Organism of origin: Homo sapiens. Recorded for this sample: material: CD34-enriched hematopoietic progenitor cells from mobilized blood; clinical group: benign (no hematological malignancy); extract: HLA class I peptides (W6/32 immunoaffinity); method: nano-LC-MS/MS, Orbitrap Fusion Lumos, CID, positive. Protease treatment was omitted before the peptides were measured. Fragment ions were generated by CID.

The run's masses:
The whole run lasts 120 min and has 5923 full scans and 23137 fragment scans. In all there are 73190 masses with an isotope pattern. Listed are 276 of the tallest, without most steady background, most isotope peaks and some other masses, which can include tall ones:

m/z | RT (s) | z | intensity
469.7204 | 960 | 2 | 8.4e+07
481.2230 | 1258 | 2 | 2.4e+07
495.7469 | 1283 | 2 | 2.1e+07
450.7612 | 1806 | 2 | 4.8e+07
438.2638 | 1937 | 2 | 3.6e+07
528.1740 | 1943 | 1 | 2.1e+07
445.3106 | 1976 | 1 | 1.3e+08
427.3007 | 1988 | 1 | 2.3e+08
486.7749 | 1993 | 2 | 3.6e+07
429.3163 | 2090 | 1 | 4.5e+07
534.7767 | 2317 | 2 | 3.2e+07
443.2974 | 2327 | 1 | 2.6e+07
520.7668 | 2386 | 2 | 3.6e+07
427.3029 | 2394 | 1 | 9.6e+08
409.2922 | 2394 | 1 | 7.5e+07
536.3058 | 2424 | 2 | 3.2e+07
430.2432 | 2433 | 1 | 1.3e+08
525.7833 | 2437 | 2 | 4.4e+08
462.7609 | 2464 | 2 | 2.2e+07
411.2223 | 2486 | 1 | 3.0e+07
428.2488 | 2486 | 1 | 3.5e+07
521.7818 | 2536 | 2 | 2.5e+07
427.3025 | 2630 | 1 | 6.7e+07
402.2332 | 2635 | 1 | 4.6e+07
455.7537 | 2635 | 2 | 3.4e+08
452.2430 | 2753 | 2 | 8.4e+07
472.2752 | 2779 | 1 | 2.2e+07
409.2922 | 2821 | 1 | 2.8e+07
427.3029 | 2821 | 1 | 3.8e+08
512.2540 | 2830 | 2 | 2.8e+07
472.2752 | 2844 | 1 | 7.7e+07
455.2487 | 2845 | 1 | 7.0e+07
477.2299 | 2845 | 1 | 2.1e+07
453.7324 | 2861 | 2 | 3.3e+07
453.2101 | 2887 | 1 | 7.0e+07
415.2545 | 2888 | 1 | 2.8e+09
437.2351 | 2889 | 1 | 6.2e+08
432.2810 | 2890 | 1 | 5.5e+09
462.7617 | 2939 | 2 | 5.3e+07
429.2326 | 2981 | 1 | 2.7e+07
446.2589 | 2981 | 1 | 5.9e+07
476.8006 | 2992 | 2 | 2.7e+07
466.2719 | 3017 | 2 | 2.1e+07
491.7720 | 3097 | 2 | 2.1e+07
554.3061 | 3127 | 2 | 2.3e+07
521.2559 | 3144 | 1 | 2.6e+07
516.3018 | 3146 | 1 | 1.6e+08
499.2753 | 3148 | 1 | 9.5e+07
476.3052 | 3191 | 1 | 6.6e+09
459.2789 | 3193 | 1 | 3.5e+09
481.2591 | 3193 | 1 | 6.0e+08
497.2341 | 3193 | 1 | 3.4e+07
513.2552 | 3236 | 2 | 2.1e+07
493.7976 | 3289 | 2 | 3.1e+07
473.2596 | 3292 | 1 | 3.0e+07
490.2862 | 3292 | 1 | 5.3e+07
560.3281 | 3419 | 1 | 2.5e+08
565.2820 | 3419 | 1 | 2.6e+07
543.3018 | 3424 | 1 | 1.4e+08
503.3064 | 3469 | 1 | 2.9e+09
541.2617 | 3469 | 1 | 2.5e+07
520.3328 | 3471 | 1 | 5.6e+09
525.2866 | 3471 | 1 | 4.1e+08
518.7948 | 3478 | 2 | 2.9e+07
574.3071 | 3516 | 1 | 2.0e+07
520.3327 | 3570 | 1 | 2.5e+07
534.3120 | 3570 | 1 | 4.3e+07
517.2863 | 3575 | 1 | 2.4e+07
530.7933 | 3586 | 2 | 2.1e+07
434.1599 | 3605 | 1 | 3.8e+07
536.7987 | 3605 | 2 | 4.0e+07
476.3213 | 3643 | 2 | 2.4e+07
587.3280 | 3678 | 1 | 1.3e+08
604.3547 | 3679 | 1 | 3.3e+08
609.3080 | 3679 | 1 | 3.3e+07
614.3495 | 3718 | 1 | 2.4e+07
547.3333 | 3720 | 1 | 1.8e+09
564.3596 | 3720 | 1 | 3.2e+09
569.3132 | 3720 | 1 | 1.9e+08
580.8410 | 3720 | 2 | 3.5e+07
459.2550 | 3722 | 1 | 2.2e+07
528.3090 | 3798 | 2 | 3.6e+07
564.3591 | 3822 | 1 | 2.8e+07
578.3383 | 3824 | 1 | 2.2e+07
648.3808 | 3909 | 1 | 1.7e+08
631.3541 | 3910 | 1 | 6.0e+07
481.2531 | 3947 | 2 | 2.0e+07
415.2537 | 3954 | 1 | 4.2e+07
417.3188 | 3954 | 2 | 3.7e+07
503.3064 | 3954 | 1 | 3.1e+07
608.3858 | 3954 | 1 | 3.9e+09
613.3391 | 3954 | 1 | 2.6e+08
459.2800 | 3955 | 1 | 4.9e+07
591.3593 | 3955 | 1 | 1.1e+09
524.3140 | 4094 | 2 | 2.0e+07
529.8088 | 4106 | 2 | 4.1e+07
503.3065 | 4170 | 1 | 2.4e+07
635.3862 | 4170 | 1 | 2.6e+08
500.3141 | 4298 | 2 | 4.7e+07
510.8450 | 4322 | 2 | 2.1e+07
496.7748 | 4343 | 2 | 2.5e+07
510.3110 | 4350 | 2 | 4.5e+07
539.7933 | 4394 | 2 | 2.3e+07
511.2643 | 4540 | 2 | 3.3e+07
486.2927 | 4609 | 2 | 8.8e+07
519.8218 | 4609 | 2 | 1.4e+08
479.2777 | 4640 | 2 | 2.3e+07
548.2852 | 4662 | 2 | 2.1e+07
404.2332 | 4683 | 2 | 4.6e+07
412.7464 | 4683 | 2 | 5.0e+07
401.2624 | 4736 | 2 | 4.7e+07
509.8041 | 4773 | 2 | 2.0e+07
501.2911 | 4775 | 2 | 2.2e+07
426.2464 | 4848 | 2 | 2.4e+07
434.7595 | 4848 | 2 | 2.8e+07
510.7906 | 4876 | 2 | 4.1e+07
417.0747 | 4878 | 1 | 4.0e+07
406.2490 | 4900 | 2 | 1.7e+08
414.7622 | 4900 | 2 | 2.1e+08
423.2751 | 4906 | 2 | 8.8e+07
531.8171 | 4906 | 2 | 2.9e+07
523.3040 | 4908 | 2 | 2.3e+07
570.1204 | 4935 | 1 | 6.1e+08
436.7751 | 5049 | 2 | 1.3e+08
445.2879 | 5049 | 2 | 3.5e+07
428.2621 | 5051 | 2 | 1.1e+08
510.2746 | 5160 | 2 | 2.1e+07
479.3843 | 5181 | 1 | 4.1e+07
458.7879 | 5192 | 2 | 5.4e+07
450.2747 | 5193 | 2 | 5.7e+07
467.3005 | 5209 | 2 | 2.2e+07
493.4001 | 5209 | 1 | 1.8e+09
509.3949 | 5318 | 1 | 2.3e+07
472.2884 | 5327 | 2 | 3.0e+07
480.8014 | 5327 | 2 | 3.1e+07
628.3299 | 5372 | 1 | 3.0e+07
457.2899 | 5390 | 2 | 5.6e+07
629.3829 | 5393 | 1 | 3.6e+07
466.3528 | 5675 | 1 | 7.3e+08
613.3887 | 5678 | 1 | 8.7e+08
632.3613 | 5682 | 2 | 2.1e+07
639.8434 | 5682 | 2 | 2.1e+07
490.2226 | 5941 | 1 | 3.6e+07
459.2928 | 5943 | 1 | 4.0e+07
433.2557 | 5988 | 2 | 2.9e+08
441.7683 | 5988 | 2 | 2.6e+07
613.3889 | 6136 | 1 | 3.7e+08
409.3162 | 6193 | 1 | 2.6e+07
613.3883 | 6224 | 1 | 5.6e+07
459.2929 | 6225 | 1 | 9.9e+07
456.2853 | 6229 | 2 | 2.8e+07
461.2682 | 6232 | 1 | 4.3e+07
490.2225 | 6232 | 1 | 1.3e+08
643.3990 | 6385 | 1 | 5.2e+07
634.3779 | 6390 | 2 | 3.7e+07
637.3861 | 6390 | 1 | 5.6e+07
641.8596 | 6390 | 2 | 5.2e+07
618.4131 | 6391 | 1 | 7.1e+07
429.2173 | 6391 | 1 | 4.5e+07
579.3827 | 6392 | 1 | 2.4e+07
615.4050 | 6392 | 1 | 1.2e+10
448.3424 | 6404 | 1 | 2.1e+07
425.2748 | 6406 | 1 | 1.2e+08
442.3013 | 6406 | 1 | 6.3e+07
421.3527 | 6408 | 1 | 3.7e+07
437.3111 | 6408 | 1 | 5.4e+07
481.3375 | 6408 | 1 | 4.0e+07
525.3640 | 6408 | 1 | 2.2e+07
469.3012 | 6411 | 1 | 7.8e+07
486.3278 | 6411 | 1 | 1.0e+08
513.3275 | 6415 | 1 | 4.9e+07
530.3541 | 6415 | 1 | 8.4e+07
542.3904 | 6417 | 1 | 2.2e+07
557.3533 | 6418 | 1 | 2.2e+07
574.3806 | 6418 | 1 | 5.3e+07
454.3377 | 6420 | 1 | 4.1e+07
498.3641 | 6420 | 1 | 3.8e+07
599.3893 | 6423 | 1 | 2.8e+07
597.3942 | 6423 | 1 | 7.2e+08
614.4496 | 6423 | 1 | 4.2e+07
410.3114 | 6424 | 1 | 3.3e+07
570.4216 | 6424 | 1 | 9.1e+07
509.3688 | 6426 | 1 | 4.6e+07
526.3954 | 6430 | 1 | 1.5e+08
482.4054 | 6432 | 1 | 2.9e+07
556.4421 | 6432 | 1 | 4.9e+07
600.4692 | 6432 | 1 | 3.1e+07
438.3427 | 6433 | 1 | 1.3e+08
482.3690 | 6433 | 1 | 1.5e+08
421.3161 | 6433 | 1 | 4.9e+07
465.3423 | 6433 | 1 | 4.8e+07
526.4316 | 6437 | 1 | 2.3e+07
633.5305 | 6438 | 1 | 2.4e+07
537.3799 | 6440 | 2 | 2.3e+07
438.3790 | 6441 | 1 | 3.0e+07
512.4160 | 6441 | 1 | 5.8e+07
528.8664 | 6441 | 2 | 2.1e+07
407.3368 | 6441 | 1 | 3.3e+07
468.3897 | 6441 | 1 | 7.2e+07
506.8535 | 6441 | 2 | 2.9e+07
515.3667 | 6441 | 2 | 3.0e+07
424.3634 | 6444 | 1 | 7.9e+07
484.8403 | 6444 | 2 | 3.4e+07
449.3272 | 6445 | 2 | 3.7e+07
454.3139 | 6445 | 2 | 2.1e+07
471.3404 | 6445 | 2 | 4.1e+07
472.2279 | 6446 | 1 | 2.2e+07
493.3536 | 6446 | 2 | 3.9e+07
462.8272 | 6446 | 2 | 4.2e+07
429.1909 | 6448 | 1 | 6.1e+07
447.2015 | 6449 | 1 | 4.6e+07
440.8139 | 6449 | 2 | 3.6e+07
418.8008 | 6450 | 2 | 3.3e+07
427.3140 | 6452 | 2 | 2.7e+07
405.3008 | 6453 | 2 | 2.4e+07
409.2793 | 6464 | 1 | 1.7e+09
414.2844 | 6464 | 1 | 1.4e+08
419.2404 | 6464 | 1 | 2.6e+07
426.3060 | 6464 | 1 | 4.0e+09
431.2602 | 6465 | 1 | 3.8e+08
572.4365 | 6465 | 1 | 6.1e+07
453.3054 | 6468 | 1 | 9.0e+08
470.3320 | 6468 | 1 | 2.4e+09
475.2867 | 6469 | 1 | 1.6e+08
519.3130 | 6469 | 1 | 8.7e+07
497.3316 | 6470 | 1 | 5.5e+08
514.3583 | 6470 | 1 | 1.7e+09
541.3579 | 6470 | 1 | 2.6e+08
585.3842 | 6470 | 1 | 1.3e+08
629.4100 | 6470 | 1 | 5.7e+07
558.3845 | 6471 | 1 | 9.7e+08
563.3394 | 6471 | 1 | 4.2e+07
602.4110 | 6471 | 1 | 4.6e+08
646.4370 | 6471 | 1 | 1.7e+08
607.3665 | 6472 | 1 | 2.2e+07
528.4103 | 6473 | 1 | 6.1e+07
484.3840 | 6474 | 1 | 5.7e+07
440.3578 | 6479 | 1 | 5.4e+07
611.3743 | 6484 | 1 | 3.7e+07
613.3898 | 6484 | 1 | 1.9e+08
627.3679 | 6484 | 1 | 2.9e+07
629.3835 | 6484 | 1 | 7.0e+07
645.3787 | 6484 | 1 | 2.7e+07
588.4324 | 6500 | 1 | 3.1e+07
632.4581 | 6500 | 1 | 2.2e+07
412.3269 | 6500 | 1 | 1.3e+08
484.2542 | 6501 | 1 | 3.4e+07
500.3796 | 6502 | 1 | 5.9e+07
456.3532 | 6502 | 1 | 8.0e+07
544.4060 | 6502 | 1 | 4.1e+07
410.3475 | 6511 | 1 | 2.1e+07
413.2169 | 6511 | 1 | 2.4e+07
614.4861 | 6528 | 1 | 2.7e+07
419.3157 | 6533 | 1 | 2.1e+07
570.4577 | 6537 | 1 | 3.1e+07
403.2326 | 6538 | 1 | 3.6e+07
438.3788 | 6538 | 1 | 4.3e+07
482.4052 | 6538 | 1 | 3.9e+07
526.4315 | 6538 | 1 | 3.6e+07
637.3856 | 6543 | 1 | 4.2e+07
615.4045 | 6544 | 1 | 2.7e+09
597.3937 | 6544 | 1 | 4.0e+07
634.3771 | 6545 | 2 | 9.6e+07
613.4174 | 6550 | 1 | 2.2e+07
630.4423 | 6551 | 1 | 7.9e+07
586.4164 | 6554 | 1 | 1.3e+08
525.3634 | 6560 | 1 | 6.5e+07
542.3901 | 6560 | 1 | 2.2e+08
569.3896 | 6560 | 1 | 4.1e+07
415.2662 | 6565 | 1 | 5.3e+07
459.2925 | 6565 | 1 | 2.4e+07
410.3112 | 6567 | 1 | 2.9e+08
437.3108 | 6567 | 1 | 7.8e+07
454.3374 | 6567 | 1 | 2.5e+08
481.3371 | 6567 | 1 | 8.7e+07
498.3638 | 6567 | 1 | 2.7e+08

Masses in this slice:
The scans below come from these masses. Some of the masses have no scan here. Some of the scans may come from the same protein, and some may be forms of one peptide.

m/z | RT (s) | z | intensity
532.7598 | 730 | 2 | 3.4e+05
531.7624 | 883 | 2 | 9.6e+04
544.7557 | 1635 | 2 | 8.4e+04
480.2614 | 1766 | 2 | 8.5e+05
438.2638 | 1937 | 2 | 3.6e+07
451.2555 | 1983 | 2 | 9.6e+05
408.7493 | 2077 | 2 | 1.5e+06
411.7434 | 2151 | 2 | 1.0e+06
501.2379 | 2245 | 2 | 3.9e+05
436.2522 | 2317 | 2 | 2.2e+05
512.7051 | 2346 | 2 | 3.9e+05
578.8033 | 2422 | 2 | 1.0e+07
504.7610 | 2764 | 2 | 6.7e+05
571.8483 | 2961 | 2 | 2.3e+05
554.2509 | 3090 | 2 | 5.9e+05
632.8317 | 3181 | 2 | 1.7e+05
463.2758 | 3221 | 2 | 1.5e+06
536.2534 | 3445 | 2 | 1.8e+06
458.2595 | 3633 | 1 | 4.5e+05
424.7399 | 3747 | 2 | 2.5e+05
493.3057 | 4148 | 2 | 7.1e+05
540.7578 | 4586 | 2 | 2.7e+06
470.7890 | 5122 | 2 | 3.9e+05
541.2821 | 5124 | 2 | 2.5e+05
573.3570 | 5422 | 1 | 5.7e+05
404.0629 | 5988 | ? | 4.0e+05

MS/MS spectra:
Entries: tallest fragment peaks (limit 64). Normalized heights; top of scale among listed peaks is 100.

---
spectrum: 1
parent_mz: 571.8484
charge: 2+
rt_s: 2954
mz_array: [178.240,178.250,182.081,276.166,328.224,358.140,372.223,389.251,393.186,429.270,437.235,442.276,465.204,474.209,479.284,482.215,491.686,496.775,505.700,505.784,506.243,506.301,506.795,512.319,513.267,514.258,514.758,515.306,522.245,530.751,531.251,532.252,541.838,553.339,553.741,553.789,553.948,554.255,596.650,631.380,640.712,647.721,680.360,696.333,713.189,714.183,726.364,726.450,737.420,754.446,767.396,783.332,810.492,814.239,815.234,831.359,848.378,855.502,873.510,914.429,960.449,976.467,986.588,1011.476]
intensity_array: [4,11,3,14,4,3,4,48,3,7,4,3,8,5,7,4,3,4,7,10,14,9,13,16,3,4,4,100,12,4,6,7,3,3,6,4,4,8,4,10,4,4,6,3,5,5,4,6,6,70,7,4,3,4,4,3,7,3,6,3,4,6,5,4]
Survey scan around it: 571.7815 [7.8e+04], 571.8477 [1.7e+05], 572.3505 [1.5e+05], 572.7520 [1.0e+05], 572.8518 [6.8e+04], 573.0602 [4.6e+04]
Candidate sequences:
#1 RLLELETRL [99%]
From: Citron Rho-interacting kinase (CIT, O14578)
Assigned peaks: b6 = 754.446, y3 = 389.251, b4 = 512.319, y5 = 631.380, b8^2 = 506.301, b6-NH3 = 737.420, y7 = 873.510, a6 = 726.450, y8 = 986.588, y3-NH3 = 372.223

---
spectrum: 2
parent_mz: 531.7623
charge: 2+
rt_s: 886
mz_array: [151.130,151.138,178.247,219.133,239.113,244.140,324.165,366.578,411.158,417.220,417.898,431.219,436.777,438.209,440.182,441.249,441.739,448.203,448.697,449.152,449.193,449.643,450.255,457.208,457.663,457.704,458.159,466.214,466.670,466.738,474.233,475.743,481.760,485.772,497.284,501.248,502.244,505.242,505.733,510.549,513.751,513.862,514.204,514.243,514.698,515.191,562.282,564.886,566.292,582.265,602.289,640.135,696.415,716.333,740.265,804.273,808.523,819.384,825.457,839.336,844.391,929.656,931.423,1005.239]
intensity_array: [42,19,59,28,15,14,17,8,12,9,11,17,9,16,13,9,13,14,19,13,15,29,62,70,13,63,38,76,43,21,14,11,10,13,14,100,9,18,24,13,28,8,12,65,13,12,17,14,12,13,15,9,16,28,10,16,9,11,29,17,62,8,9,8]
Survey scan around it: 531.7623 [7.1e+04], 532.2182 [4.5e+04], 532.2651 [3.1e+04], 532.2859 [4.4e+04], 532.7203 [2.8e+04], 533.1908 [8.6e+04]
Candidate sequences:
#1 SREQTNQSL [99%]
From: G patch domain-containing protein 4 (GPATCH4, Q5T3I0)
Assigned peaks: b8^2 = 466.214, b8-H2O^2 = 457.208, b8-NH3^2 = 457.704, b7 = 844.391, b6 = 716.333, y2 = 219.133, y5 = 562.282, b5 = 602.289, b2 = 244.140, y7 = 819.384, b8 = 931.423

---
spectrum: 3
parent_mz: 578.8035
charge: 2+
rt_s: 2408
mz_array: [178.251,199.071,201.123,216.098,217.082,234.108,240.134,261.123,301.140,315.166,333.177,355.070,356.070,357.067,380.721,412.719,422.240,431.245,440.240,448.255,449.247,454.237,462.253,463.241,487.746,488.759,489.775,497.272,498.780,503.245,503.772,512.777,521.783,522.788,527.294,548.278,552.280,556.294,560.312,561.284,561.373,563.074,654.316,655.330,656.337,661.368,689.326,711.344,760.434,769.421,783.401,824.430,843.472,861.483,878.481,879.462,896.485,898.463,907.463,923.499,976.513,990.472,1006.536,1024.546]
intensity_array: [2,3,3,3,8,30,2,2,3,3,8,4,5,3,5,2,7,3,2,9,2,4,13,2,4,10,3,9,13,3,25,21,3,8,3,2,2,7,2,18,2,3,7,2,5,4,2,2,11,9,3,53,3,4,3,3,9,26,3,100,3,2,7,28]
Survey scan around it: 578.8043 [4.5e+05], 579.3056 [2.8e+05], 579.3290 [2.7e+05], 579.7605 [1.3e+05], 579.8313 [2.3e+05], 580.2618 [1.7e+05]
Candidate sequences:
#1 YPIEHGIITN [95%]
From: Actin, alpha cardiac muscle 1 (ACTC1, P68032) (or a close relative)
Assigned peaks: b8 = 923.499, y2 = 234.108, b9 = 1024.546, b9-H2O^2 = 503.772, b9^2 = 512.777, b8^2 = 462.253, y9-NH3^2 = 488.759, y8 = 896.485, y9^2 = 497.272, y2-NH3 = 217.082, b9-H2O = 1006.536, y9-NH3 = 976.513, b4 = 503.245, y8-H2O = 878.481, y7 = 783.401, y2-H2O = 216.098, y8-NH3 = 879.462, b2 = 261.123
Probable second peptide in the scan: RLQEELEKL (2+, m/z 579.33): b4 = 527.294, b5 = 656.337, b6 = 769.421, b7 = 898.463

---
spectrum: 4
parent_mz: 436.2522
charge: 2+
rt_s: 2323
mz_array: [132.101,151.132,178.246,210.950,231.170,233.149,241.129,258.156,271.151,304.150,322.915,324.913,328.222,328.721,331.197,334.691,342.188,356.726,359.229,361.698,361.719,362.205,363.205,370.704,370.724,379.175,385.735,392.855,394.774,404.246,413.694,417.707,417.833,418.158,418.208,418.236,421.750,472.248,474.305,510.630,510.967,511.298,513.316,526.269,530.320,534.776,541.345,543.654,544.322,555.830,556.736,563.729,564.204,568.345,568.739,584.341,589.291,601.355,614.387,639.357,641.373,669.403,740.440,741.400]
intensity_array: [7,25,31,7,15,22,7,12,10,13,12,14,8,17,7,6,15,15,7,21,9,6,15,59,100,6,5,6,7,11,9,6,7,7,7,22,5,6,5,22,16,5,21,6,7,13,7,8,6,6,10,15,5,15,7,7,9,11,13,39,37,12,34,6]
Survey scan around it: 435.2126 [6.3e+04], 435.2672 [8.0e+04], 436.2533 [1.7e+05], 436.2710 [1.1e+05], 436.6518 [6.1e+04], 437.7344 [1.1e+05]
Candidate sequences:
#1 NRAPSLTL [95%]
From: TLC domain-containing protein 3A (TLCD3A, Q8TBR7)
Assigned peaks: b7^2 = 370.704, b6 = 639.357, y2 = 233.149, b7-H2O^2 = 361.698, b3 = 342.188, y6 = 601.355, b2 = 271.151, y3-H2O = 328.222, y1 = 132.101, y5 = 530.320, b5 = 526.269

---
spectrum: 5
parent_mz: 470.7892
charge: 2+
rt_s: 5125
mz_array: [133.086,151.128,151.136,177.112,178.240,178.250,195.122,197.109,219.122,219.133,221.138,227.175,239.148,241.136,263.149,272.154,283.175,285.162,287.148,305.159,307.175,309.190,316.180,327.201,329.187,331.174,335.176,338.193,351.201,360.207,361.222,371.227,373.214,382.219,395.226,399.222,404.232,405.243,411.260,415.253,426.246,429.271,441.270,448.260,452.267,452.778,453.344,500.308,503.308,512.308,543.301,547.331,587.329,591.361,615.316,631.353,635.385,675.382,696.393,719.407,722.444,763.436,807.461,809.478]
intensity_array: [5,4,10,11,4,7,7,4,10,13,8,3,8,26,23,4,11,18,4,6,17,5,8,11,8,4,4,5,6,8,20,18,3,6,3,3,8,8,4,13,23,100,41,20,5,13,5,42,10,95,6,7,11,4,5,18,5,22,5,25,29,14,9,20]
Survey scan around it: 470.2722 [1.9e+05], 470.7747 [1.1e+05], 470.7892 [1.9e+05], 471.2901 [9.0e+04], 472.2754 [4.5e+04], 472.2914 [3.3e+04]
Candidate sequences:
#1 LLDVAPLSL [99%]
From: Heat shock 70 kDa protein 1-like (HSPA1L, P34931) (or a close relative)
Assigned peaks: y4 = 429.271, b5 = 512.308, y5 = 500.308, b4 = 441.270, b7 = 722.444, b8 = 809.478, y2 = 219.133, y7-H2O = 696.393, y4-H2O = 411.260, int LDVA = 399.222, b2 = 227.175

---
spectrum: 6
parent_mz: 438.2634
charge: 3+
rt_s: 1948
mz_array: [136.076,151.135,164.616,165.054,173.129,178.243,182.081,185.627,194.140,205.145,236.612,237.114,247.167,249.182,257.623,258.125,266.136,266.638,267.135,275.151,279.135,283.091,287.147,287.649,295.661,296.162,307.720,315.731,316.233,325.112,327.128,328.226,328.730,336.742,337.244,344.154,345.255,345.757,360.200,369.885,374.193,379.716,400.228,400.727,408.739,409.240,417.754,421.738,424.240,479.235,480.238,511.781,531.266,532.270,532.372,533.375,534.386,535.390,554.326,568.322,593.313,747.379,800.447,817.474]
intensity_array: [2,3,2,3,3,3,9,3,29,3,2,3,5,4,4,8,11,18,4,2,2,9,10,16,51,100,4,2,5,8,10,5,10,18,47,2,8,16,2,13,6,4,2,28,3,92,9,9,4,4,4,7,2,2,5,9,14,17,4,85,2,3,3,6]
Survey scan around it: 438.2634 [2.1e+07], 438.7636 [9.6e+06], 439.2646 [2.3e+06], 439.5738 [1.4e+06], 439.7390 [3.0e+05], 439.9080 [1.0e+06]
Candidate sequences: no reliable match

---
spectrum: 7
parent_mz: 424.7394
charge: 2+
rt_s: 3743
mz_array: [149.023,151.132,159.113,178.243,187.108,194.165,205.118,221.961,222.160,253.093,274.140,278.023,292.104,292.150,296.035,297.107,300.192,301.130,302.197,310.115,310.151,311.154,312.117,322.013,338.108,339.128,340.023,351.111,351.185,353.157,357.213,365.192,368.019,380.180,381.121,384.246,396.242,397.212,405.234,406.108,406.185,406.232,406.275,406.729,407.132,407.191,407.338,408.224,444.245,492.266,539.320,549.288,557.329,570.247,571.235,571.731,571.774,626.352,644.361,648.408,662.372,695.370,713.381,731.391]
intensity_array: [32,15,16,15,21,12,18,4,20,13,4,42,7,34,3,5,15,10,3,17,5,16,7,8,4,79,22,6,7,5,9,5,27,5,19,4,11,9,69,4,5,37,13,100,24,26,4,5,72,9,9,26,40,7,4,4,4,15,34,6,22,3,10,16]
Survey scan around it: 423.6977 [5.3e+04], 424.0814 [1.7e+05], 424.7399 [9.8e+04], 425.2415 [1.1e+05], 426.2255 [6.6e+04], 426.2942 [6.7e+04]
Candidate sequences:
#1 SVLGSLSSV [99%]
From: Nuclear pore complex protein Nup50 (NUP50, Q9UKX7)
Assigned peaks: b5 = 444.245, y4 = 405.234, b6 = 557.329, y3 = 292.150, b7 = 644.361, y6 = 549.288, y7 = 662.372, b2 = 187.108, y2 = 205.118, a2 = 159.113, b8 = 731.391, b7-H2O = 626.352, b3 = 300.192, b8-H2O = 713.381, b6-H2O = 539.320, b4 = 357.213, y5 = 492.266, y3-H2O = 274.140

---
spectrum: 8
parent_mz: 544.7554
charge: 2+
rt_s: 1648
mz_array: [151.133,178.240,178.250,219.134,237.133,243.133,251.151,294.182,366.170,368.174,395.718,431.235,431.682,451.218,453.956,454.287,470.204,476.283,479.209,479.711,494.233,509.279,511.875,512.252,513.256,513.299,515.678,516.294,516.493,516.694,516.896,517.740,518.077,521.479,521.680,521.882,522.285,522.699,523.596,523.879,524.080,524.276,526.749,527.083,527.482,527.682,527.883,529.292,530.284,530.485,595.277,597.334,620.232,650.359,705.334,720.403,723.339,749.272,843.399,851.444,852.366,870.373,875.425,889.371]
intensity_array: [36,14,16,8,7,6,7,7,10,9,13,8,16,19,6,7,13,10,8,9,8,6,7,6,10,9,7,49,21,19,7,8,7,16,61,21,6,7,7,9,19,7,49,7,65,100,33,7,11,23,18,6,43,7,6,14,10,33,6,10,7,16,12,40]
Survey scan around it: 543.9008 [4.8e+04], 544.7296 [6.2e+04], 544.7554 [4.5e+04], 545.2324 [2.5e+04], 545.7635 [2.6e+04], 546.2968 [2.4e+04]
Candidate sequences:
#1 EHVQTQM[+15.9949]SL [90%]
From: Coiled-coil domain-containing protein 14 (CCDC14, Q49A88)
Assigned peaks: b5 = 595.277, b7 = 870.373, b8-H2O^2 = 470.204, y3 = 366.170, b6 = 723.339, b8^2 M+1 = 479.711, b4 = 494.233, b8^2 = 479.209, y2 = 219.134, b7-H2O = 852.366, b6-H2O = 705.334

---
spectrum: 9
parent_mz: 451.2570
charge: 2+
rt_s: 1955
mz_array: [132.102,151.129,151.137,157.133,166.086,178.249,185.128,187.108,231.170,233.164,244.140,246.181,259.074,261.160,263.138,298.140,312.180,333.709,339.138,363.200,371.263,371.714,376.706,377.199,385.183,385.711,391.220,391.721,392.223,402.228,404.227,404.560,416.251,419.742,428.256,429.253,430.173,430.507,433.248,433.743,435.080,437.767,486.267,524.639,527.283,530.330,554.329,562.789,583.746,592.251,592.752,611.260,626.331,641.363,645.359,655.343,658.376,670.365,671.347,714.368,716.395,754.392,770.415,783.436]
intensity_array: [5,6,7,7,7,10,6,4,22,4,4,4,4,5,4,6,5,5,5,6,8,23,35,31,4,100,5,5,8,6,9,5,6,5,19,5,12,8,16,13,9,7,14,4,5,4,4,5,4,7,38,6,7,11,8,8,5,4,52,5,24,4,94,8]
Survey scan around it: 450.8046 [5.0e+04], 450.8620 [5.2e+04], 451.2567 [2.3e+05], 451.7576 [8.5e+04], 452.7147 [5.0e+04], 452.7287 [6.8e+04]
Candidate sequences:
#1 SRLEGQVL [90%]
From: Leucine-rich repeat flightless-interacting protein 2 (LRRFIP2, Q9Y608)
Assigned peaks: b7^2 = 385.711, b7 = 770.415, b6 = 671.347, b7-H2O^2 = 376.706, b7-NH3^2 = 377.199, y2 = 231.170, b4 = 486.267, y4 = 416.251, y1 = 132.102, y6 = 658.376, y5-H2O = 527.283, b2 = 244.140

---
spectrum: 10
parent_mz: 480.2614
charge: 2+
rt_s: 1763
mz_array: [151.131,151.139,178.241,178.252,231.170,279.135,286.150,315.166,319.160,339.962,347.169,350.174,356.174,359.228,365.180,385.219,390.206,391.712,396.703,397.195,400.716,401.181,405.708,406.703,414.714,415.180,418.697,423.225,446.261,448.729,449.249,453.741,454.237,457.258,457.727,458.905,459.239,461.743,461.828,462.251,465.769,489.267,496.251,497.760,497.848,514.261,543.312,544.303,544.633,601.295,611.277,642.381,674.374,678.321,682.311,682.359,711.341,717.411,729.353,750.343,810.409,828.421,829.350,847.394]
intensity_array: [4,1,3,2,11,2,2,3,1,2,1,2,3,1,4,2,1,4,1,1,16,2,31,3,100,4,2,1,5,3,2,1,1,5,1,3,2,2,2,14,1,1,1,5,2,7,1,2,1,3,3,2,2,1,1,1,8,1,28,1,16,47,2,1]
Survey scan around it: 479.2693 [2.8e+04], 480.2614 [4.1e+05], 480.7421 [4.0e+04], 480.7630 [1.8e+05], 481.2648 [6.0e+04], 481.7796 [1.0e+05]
Candidate sequences:
#1 ERVESQVL [99%]
From: Storkhead-box protein 1 (STOX1, Q6ZVD7)
Assigned peaks: b7^2 = 414.714, b7 = 828.421, b7-H2O^2 = 405.708, b6 = 729.353, b7-H2O = 810.409, y2 = 231.170, b6-H2O = 711.341, b4 = 514.261, y4 = 446.261, b6^2 = 365.180, int SQV = 315.166, b6-H2O^2 = 356.174, b5 = 601.295, b2 = 286.150, y6 = 674.374, b3 = 385.219, y3 = 359.228, b4-H2O = 496.251

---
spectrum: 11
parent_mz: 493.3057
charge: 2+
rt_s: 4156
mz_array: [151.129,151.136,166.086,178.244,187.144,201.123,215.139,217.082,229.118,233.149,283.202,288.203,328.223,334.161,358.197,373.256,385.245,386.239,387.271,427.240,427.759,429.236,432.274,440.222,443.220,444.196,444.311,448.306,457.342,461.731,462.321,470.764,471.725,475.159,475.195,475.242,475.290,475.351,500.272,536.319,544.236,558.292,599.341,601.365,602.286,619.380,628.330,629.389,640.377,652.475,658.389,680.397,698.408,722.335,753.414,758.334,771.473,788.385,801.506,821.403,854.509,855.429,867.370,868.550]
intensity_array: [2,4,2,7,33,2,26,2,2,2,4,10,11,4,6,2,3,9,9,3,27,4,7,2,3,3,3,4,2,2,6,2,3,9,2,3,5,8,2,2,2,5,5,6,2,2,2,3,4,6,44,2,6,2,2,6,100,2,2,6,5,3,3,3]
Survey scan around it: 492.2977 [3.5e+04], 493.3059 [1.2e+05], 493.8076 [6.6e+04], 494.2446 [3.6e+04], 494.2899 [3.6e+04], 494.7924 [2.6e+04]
Candidate sequences:
#1 TLLGDVVRL [99%]
From: Signal-induced proliferation-associated protein 1 (SIPA1, Q96FS4)
Assigned peaks: y7 = 771.473, y6 = 658.389, a2 = 187.144, b8^2 = 427.759, b2 = 215.139, b3 = 328.223, y2 = 288.203, y3 = 387.271, y7^2 = 386.239, y5 = 601.365, b7 = 698.408, b6 = 599.341, b8 = 854.509, y6-H2O = 640.377, b4 = 385.245, b5 = 500.272, b7-H2O = 680.397

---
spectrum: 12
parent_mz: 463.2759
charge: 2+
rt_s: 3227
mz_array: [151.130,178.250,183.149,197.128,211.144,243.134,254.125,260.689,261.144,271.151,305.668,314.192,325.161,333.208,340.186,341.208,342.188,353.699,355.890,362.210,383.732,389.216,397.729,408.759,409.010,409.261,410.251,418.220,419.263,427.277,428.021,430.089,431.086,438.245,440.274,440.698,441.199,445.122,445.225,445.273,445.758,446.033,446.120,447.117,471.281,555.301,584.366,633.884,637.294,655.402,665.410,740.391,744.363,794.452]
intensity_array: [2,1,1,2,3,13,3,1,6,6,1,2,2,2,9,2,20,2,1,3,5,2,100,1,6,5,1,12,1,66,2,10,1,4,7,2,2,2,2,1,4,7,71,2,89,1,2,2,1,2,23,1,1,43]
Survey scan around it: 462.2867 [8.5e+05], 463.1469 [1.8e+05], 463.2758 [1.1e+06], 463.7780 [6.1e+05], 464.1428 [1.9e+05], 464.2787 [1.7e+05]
Candidate sequences:
#1 NRALPLEL [99%]
From: Protein PRR14L (PRR14L, Q5THK1)
Assigned peaks: b7^2 = 397.729, y4 = 471.281, b7 = 794.452, b6 = 665.410, b3 = 342.188, y2-H2O = 243.134, int PLE = 340.186, b2 = 271.151, y2 = 261.144, b4-NH3 = 438.245, b2-NH3 = 254.125, int LP = 211.144, b6^2 = 333.208, b7-NH3^2 = 389.216, b3-NH3 = 325.161, y6 = 655.402, a3 = 314.192, y5 = 584.366, int LP-CO = 183.149

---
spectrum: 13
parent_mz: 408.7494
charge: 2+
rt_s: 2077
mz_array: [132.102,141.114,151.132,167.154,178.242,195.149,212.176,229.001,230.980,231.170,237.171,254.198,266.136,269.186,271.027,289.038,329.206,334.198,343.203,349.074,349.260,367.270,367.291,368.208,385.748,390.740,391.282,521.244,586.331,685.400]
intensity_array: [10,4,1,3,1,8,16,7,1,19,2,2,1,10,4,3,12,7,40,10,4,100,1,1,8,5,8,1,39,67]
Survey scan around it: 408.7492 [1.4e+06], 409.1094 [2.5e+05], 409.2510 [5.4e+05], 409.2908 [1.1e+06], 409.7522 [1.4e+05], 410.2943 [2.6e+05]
Candidate sequences:
#1 GRTTGIVL [90%]
From: Actin, alpha cardiac muscle 1 (ACTC1, P68032) (or a close relative)
Assigned peaks: b7 = 685.400, b7^2 = 343.203, b6 = 586.331, y2 = 231.170, y1 = 132.102, b7-H2O^2 = 334.198

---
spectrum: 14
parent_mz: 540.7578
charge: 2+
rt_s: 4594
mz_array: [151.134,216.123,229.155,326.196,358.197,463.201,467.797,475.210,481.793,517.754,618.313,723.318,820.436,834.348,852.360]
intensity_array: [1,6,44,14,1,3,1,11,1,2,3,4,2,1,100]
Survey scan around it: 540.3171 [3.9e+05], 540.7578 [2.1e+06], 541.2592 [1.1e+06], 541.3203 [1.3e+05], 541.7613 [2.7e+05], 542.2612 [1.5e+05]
Candidate sequences:
#1 MPFSPYEPL [90%]
From: Clusterin (CLU, P10909)
Assigned peaks: b7 = 852.360, y2 = 229.155, b6 = 723.318, b4 = 463.201, y5 = 618.313, y3 = 358.197, b7-H2O = 834.348

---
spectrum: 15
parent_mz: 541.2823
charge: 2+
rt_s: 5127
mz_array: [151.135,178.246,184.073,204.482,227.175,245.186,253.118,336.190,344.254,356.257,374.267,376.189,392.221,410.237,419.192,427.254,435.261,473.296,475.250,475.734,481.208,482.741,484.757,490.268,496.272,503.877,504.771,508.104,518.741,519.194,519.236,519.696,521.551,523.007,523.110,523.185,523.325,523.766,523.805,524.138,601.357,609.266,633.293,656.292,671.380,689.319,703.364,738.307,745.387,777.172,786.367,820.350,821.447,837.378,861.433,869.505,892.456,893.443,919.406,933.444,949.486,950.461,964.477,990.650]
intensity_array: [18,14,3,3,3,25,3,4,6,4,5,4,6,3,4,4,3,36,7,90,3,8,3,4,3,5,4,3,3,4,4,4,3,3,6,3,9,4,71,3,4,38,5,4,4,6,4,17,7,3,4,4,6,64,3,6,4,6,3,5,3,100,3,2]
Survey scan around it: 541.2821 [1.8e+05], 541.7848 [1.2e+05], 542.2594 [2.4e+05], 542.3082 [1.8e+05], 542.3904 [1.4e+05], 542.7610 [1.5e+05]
Candidate sequences:
#1 FFDAQEVLL [99%]
From: Oxysterol-binding protein-related protein 3 (OSBPL3, Q9H4L5) (or a close relative)
Assigned peaks: b8 = 950.461, b7 = 837.378, b5 = 609.266, y4 = 473.296, y2 = 245.186, b6 = 738.307, y3 = 344.254, y5 = 601.357, b7-NH3 = 820.350, b4 = 481.208, y2-H2O = 227.175

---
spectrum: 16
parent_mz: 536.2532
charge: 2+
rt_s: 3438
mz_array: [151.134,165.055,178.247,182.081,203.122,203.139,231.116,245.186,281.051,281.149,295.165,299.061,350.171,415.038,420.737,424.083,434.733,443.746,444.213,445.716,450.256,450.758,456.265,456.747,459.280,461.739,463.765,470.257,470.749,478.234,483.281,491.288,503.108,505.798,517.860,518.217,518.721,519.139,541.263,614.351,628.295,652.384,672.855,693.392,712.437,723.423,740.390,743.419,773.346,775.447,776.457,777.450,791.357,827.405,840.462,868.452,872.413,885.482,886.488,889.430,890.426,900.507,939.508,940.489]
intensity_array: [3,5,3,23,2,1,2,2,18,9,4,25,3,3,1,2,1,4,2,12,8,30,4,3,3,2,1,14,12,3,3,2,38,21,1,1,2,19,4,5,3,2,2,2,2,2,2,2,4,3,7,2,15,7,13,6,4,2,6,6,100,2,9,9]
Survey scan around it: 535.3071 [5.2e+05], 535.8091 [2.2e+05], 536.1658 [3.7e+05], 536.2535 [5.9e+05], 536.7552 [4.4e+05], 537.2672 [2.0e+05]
Candidate sequences:
#1 NPTDISYVY [99%]
From: Vacuolar protein sorting-associated protein 33A (VPS33A, Q96AX1)
Assigned peaks: b8 = 890.426, y1 = 182.081, b7 = 791.357, y2 = 281.149, b7-H2O = 773.346, b5 = 541.263, b8-H2O = 872.413, int SYV = 350.171, b6 = 628.295, y3 = 444.213

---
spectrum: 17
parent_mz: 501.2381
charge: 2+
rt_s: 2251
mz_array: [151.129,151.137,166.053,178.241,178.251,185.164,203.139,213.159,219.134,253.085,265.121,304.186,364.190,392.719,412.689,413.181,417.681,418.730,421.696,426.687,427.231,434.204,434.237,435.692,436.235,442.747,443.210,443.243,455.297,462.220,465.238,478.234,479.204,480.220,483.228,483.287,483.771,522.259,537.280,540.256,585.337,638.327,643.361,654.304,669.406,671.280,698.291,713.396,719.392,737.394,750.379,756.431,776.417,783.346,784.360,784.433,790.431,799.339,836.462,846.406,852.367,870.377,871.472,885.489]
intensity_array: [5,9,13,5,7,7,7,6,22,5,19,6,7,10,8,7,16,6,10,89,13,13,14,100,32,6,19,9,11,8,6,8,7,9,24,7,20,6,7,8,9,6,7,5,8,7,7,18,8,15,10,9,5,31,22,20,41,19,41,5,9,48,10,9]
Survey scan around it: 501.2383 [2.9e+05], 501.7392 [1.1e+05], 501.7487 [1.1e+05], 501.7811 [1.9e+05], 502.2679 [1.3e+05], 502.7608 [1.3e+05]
Candidate sequences:
#1 NHEVSMTAL [99%]
From: Transcription factor IIIB 90 kDa subunit (BRF1, Q92994)
Assigned peaks: b8^2 = 435.692, b8-H2O^2 = 426.687, b8 = 870.377, b7 = 799.339, b8-H2O = 852.367, b4 = 480.220, y2 = 203.139, b6 = 698.291, y5 = 522.259, y3 = 304.186

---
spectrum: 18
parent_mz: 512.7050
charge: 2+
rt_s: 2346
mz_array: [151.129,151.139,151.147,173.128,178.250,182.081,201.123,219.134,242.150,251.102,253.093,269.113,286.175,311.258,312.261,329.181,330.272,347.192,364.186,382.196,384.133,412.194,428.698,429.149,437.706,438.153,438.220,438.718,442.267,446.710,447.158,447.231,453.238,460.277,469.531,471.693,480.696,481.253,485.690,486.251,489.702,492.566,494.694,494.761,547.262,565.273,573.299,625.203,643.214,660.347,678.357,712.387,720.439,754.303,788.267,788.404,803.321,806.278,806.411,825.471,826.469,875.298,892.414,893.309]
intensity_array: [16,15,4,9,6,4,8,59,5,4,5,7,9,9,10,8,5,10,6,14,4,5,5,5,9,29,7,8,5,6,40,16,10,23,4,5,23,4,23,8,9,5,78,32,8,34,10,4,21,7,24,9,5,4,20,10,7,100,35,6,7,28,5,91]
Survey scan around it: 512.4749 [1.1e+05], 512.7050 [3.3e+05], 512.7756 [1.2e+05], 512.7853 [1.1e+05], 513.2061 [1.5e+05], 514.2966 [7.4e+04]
Candidate sequences:
#1 DHMDGSYSL [99%]
From: Actin-binding protein WASF1 (WASF1, Q92558)
Assigned peaks: b7 = 806.278, b8 = 893.309, y2 = 219.134, b8^2 = 447.158, b8-H2O^2 = 438.153, b8-H2O = 875.298, b6 = 643.214, b7-H2O = 788.267, y3 = 382.196, y2-H2O = 201.123, y3-H2O = 364.186, b2 = 253.093, int SY = 251.102, b6-H2O = 625.203, y7-H2O = 754.303, b3 = 384.133
Probable second peptide in the scan: EHQAVLQSL (2+, m/z 512.77): y3 = 347.192, y4 = 460.277, b5 = 565.273, b6 = 678.357, b7 = 806.411

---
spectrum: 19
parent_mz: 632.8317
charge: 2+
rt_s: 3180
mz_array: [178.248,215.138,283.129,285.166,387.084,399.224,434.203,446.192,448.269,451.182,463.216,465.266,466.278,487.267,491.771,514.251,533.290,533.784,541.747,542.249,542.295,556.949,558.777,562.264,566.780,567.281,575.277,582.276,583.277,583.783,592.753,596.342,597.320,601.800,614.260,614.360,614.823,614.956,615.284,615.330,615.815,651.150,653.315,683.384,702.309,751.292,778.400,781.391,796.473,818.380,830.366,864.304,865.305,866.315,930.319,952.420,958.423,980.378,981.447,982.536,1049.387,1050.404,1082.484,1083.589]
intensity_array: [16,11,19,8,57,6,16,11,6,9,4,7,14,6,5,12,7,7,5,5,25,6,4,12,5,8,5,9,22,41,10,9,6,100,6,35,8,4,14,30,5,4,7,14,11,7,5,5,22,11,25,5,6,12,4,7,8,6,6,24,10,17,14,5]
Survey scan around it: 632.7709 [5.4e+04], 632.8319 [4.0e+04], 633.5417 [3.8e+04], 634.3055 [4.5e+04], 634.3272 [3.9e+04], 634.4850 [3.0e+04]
Candidate sequences:
#1 KPFNPVLGETY [99%]
From: Oxysterol-binding protein-related protein 3 (OSBPL3, Q9H4L5) (or a close relative)
Assigned peaks: b10^2 = 542.295, b9 = 982.536, b7 = 796.473, y2 = 283.129, b6 = 683.384, y4-H2O = 451.182, y5 = 582.276, b10-NH3^2 = 533.784, b10-H2O^2 = 533.290, b4 = 487.267, y7 = 778.400, b10 = 1083.589, b9^2 = 491.771
Probable second peptide in the scan: SAFGAQAGQYTY (2+, m/z 632.29): b5 = 434.203, y3 = 446.192, b6 = 562.264, y6 = 702.309, b9 = 818.380, y7 = 830.366, y9 = 958.423, b10 = 981.447, b11 = 1082.484

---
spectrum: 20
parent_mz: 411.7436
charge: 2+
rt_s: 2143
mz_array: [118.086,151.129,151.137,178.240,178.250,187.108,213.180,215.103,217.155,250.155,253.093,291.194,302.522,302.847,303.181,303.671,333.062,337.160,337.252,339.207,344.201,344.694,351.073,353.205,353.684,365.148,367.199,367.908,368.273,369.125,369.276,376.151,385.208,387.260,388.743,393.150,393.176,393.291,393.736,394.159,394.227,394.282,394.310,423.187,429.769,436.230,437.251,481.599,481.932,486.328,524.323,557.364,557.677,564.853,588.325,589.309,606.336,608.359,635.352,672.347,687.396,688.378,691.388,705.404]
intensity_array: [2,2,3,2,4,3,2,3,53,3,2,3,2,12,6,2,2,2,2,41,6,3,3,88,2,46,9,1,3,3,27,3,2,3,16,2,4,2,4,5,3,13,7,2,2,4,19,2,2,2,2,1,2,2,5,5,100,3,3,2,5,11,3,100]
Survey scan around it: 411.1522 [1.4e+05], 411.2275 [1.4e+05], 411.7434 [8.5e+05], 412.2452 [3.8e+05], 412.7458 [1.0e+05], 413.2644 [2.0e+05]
Candidate sequences:
#1 QHAVGIVV [99%]
From: Large ribosomal subunit protein eL21 (RPL21, P46778)
Assigned peaks: b7 = 705.404, b6 = 606.336, b7^2 = 353.205, y2 = 217.155, b7-NH3 = 688.378, b7-H2O^2 = 344.201, b6-H2O = 588.325, b6-NH3 = 589.309, b7-H2O = 687.396, b4 = 436.230, y4 = 387.260, b7-NH3^2 = 344.694, b6^2 = 303.671, y1 = 118.086, y5 = 486.328, b3 = 337.160, y6 = 557.364

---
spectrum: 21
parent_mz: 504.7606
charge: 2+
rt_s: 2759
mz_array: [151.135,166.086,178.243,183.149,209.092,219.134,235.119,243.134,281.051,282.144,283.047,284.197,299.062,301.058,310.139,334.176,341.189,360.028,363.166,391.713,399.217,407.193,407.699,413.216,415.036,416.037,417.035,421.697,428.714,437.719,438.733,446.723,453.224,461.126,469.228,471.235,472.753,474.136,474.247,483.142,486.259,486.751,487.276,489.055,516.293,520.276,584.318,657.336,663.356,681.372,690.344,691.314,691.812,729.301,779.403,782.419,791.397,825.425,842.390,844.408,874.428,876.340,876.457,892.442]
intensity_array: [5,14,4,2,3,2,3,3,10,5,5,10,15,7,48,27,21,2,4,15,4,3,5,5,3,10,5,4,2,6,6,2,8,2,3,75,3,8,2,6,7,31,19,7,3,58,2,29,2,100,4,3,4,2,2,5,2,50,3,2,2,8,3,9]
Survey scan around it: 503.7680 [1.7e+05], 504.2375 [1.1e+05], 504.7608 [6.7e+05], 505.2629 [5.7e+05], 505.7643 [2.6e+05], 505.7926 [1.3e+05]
Candidate sequences:
#1 EPTPIHPAF [99%]
From: Hematopoietically-expressed homeobox protein HHEX (HHEX, Q03014)
Assigned peaks: y6 = 681.372, y4 = 471.235, b5-H2O = 520.276, b8-H2O = 825.425, b3-H2O = 310.139, b6-H2O = 657.336, y3 = 334.176, y6^2 = 341.189, y7^2 = 391.713, y1 = 166.086, y4-H2O = 453.224, b8-H2O^2 = 413.216, y7 = 782.419, int PIHPA = 516.293, b4-H2O = 407.193, b2-H2O = 209.092, int HP = 235.119, y5 = 584.318

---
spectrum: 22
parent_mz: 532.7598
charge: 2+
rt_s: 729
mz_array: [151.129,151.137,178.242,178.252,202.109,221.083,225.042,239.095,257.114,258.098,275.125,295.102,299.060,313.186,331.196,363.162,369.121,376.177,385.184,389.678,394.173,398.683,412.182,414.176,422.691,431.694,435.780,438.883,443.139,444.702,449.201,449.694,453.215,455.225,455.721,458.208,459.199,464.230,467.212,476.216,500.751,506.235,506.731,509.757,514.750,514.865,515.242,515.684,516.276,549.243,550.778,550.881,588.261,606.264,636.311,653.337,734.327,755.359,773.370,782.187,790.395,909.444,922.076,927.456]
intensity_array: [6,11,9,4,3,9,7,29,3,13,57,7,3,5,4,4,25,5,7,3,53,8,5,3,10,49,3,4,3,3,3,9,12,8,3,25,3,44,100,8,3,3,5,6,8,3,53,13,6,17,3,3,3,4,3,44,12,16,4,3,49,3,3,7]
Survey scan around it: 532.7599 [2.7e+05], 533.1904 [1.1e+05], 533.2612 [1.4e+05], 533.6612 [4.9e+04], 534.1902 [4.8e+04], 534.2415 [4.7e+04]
Candidate sequences:
#1 HHHHGQQAL [99%]
From: Dual specificity tyrosine-phosphorylation-regulated kinase 1A (DYRK1A, Q13627)
Assigned peaks: b8^2 = 467.212, b2 = 275.125, b3-H2O = 394.173, b7^2 = 431.694, y7 = 790.395, y8^2 = 464.230, y6 = 653.337, b8-H2O^2 = 458.208, b4 = 549.243, b6 = 734.327, b7-H2O^2 = 422.691, y8 = 927.456, int GQQA = 385.184, y5 = 516.276, y3-H2O = 313.186, b3 = 412.182, b5 = 606.264, y3 = 331.196, y7-NH3 = 773.370, y8-NH3^2 = 455.721, b2-H2O = 257.114, y6-NH3 = 636.311

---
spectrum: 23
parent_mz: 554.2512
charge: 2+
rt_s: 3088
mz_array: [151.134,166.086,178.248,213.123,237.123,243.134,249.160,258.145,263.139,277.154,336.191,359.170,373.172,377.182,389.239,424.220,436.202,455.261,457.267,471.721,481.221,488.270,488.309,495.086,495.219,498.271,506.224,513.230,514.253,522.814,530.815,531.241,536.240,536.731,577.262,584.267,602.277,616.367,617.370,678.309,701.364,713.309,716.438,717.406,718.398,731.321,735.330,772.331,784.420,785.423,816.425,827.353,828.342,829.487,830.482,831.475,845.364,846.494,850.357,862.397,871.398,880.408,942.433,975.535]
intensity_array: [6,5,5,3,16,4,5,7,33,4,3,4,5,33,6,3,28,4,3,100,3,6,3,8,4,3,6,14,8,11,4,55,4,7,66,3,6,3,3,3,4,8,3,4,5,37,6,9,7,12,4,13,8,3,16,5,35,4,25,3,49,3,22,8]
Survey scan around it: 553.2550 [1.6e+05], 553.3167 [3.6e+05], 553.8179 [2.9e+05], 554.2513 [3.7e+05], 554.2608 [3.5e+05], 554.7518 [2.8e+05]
Candidate sequences:
#1 SAVDGTAENPF [99%]
From: Pleckstrin (PLEK, P08567)
Assigned peaks: y5 = 577.262, b6 = 531.241, b8 = 731.321, b9 = 845.364, y3 = 377.182, y2 = 263.139, y8 = 850.357, b6-H2O = 513.230, b9-H2O = 827.353, b8-H2O = 713.309, b9-NH3 = 828.342, b3 = 258.145, y7 = 735.330, y4 = 506.224, b7 = 602.277, y1 = 166.086, b4 = 373.172, y3-H2O = 359.170, y6 = 678.309, b7-H2O = 584.267
Probable second peptide in the scan: M[+15.9949]PAAQEGAVAF (2+, m/z 554.26): y2 = 237.123, y3 = 336.191, b8 = 772.331, b9 = 871.398, b10 = 942.433

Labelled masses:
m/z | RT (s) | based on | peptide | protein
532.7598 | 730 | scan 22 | HHHHGQQAL | DYRK1A
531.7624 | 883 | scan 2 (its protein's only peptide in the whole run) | SREQTNQSL | GPATCH4 (rests on one peptide)
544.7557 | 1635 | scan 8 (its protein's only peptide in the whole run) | EHVQTQM[+15.9949]SL | CCDC14 (rests on one peptide)
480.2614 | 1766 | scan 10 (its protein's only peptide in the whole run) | ERVESQVL | STOX1 (rests on one peptide)
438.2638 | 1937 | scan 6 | unlabelled | -
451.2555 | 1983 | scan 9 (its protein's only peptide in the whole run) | SRLEGQVL | LRRFIP2 (rests on one peptide)
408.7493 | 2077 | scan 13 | GRTTGIVL | ACTC1 (or a close relative)
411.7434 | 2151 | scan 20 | QHAVGIVV | RPL21
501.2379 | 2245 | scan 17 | NHEVSMTAL | BRF1
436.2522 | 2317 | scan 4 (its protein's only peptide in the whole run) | NRAPSLTL | TLCD3A (rests on one peptide)
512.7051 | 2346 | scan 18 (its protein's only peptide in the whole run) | DHMDGSYSL | WASF1 (rests on one peptide)
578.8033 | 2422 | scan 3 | YPIEHGIITN | ACTC1 (or a close relative)
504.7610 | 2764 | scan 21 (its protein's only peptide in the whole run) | EPTPIHPAF | HHEX (rests on one peptide)
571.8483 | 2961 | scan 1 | RLLELETRL | CIT
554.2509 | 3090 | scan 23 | SAVDGTAENPF | PLEK
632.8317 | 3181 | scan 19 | KPFNPVLGETY | OSBPL3 (or a close relative)
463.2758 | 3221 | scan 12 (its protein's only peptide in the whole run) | NRALPLEL | PRR14L (rests on one peptide)
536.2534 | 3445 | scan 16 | NPTDISYVY | VPS33A
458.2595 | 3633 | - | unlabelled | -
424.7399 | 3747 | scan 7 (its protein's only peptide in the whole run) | SVLGSLSSV | NUP50 (rests on one peptide)
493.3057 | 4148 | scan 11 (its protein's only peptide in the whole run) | TLLGDVVRL | SIPA1 (rests on one peptide)
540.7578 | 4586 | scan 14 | MPFSPYEPL | CLU
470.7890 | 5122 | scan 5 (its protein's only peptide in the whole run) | LLDVAPLSL | HSPA1L (or a close relative) (rests on one peptide)
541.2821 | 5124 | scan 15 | FFDAQEVLL | OSBPL3 (or a close relative)
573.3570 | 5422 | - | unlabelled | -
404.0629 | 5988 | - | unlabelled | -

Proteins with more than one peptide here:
- Scans 3 and 13: 2 peptides of Actin, alpha cardiac muscle 1 (ACTC1, P68032). These scans cover residues 71-80 and 148-155 of its 377 residues. Each could also come from a close relative.
- Scans 15 and 19: 2 peptides of Oxysterol-binding protein-related protein 3 (OSBPL3, Q9H4L5). These scans cover residues 451-459 and 603-613 of its 887 residues. Each could also come from a close relative.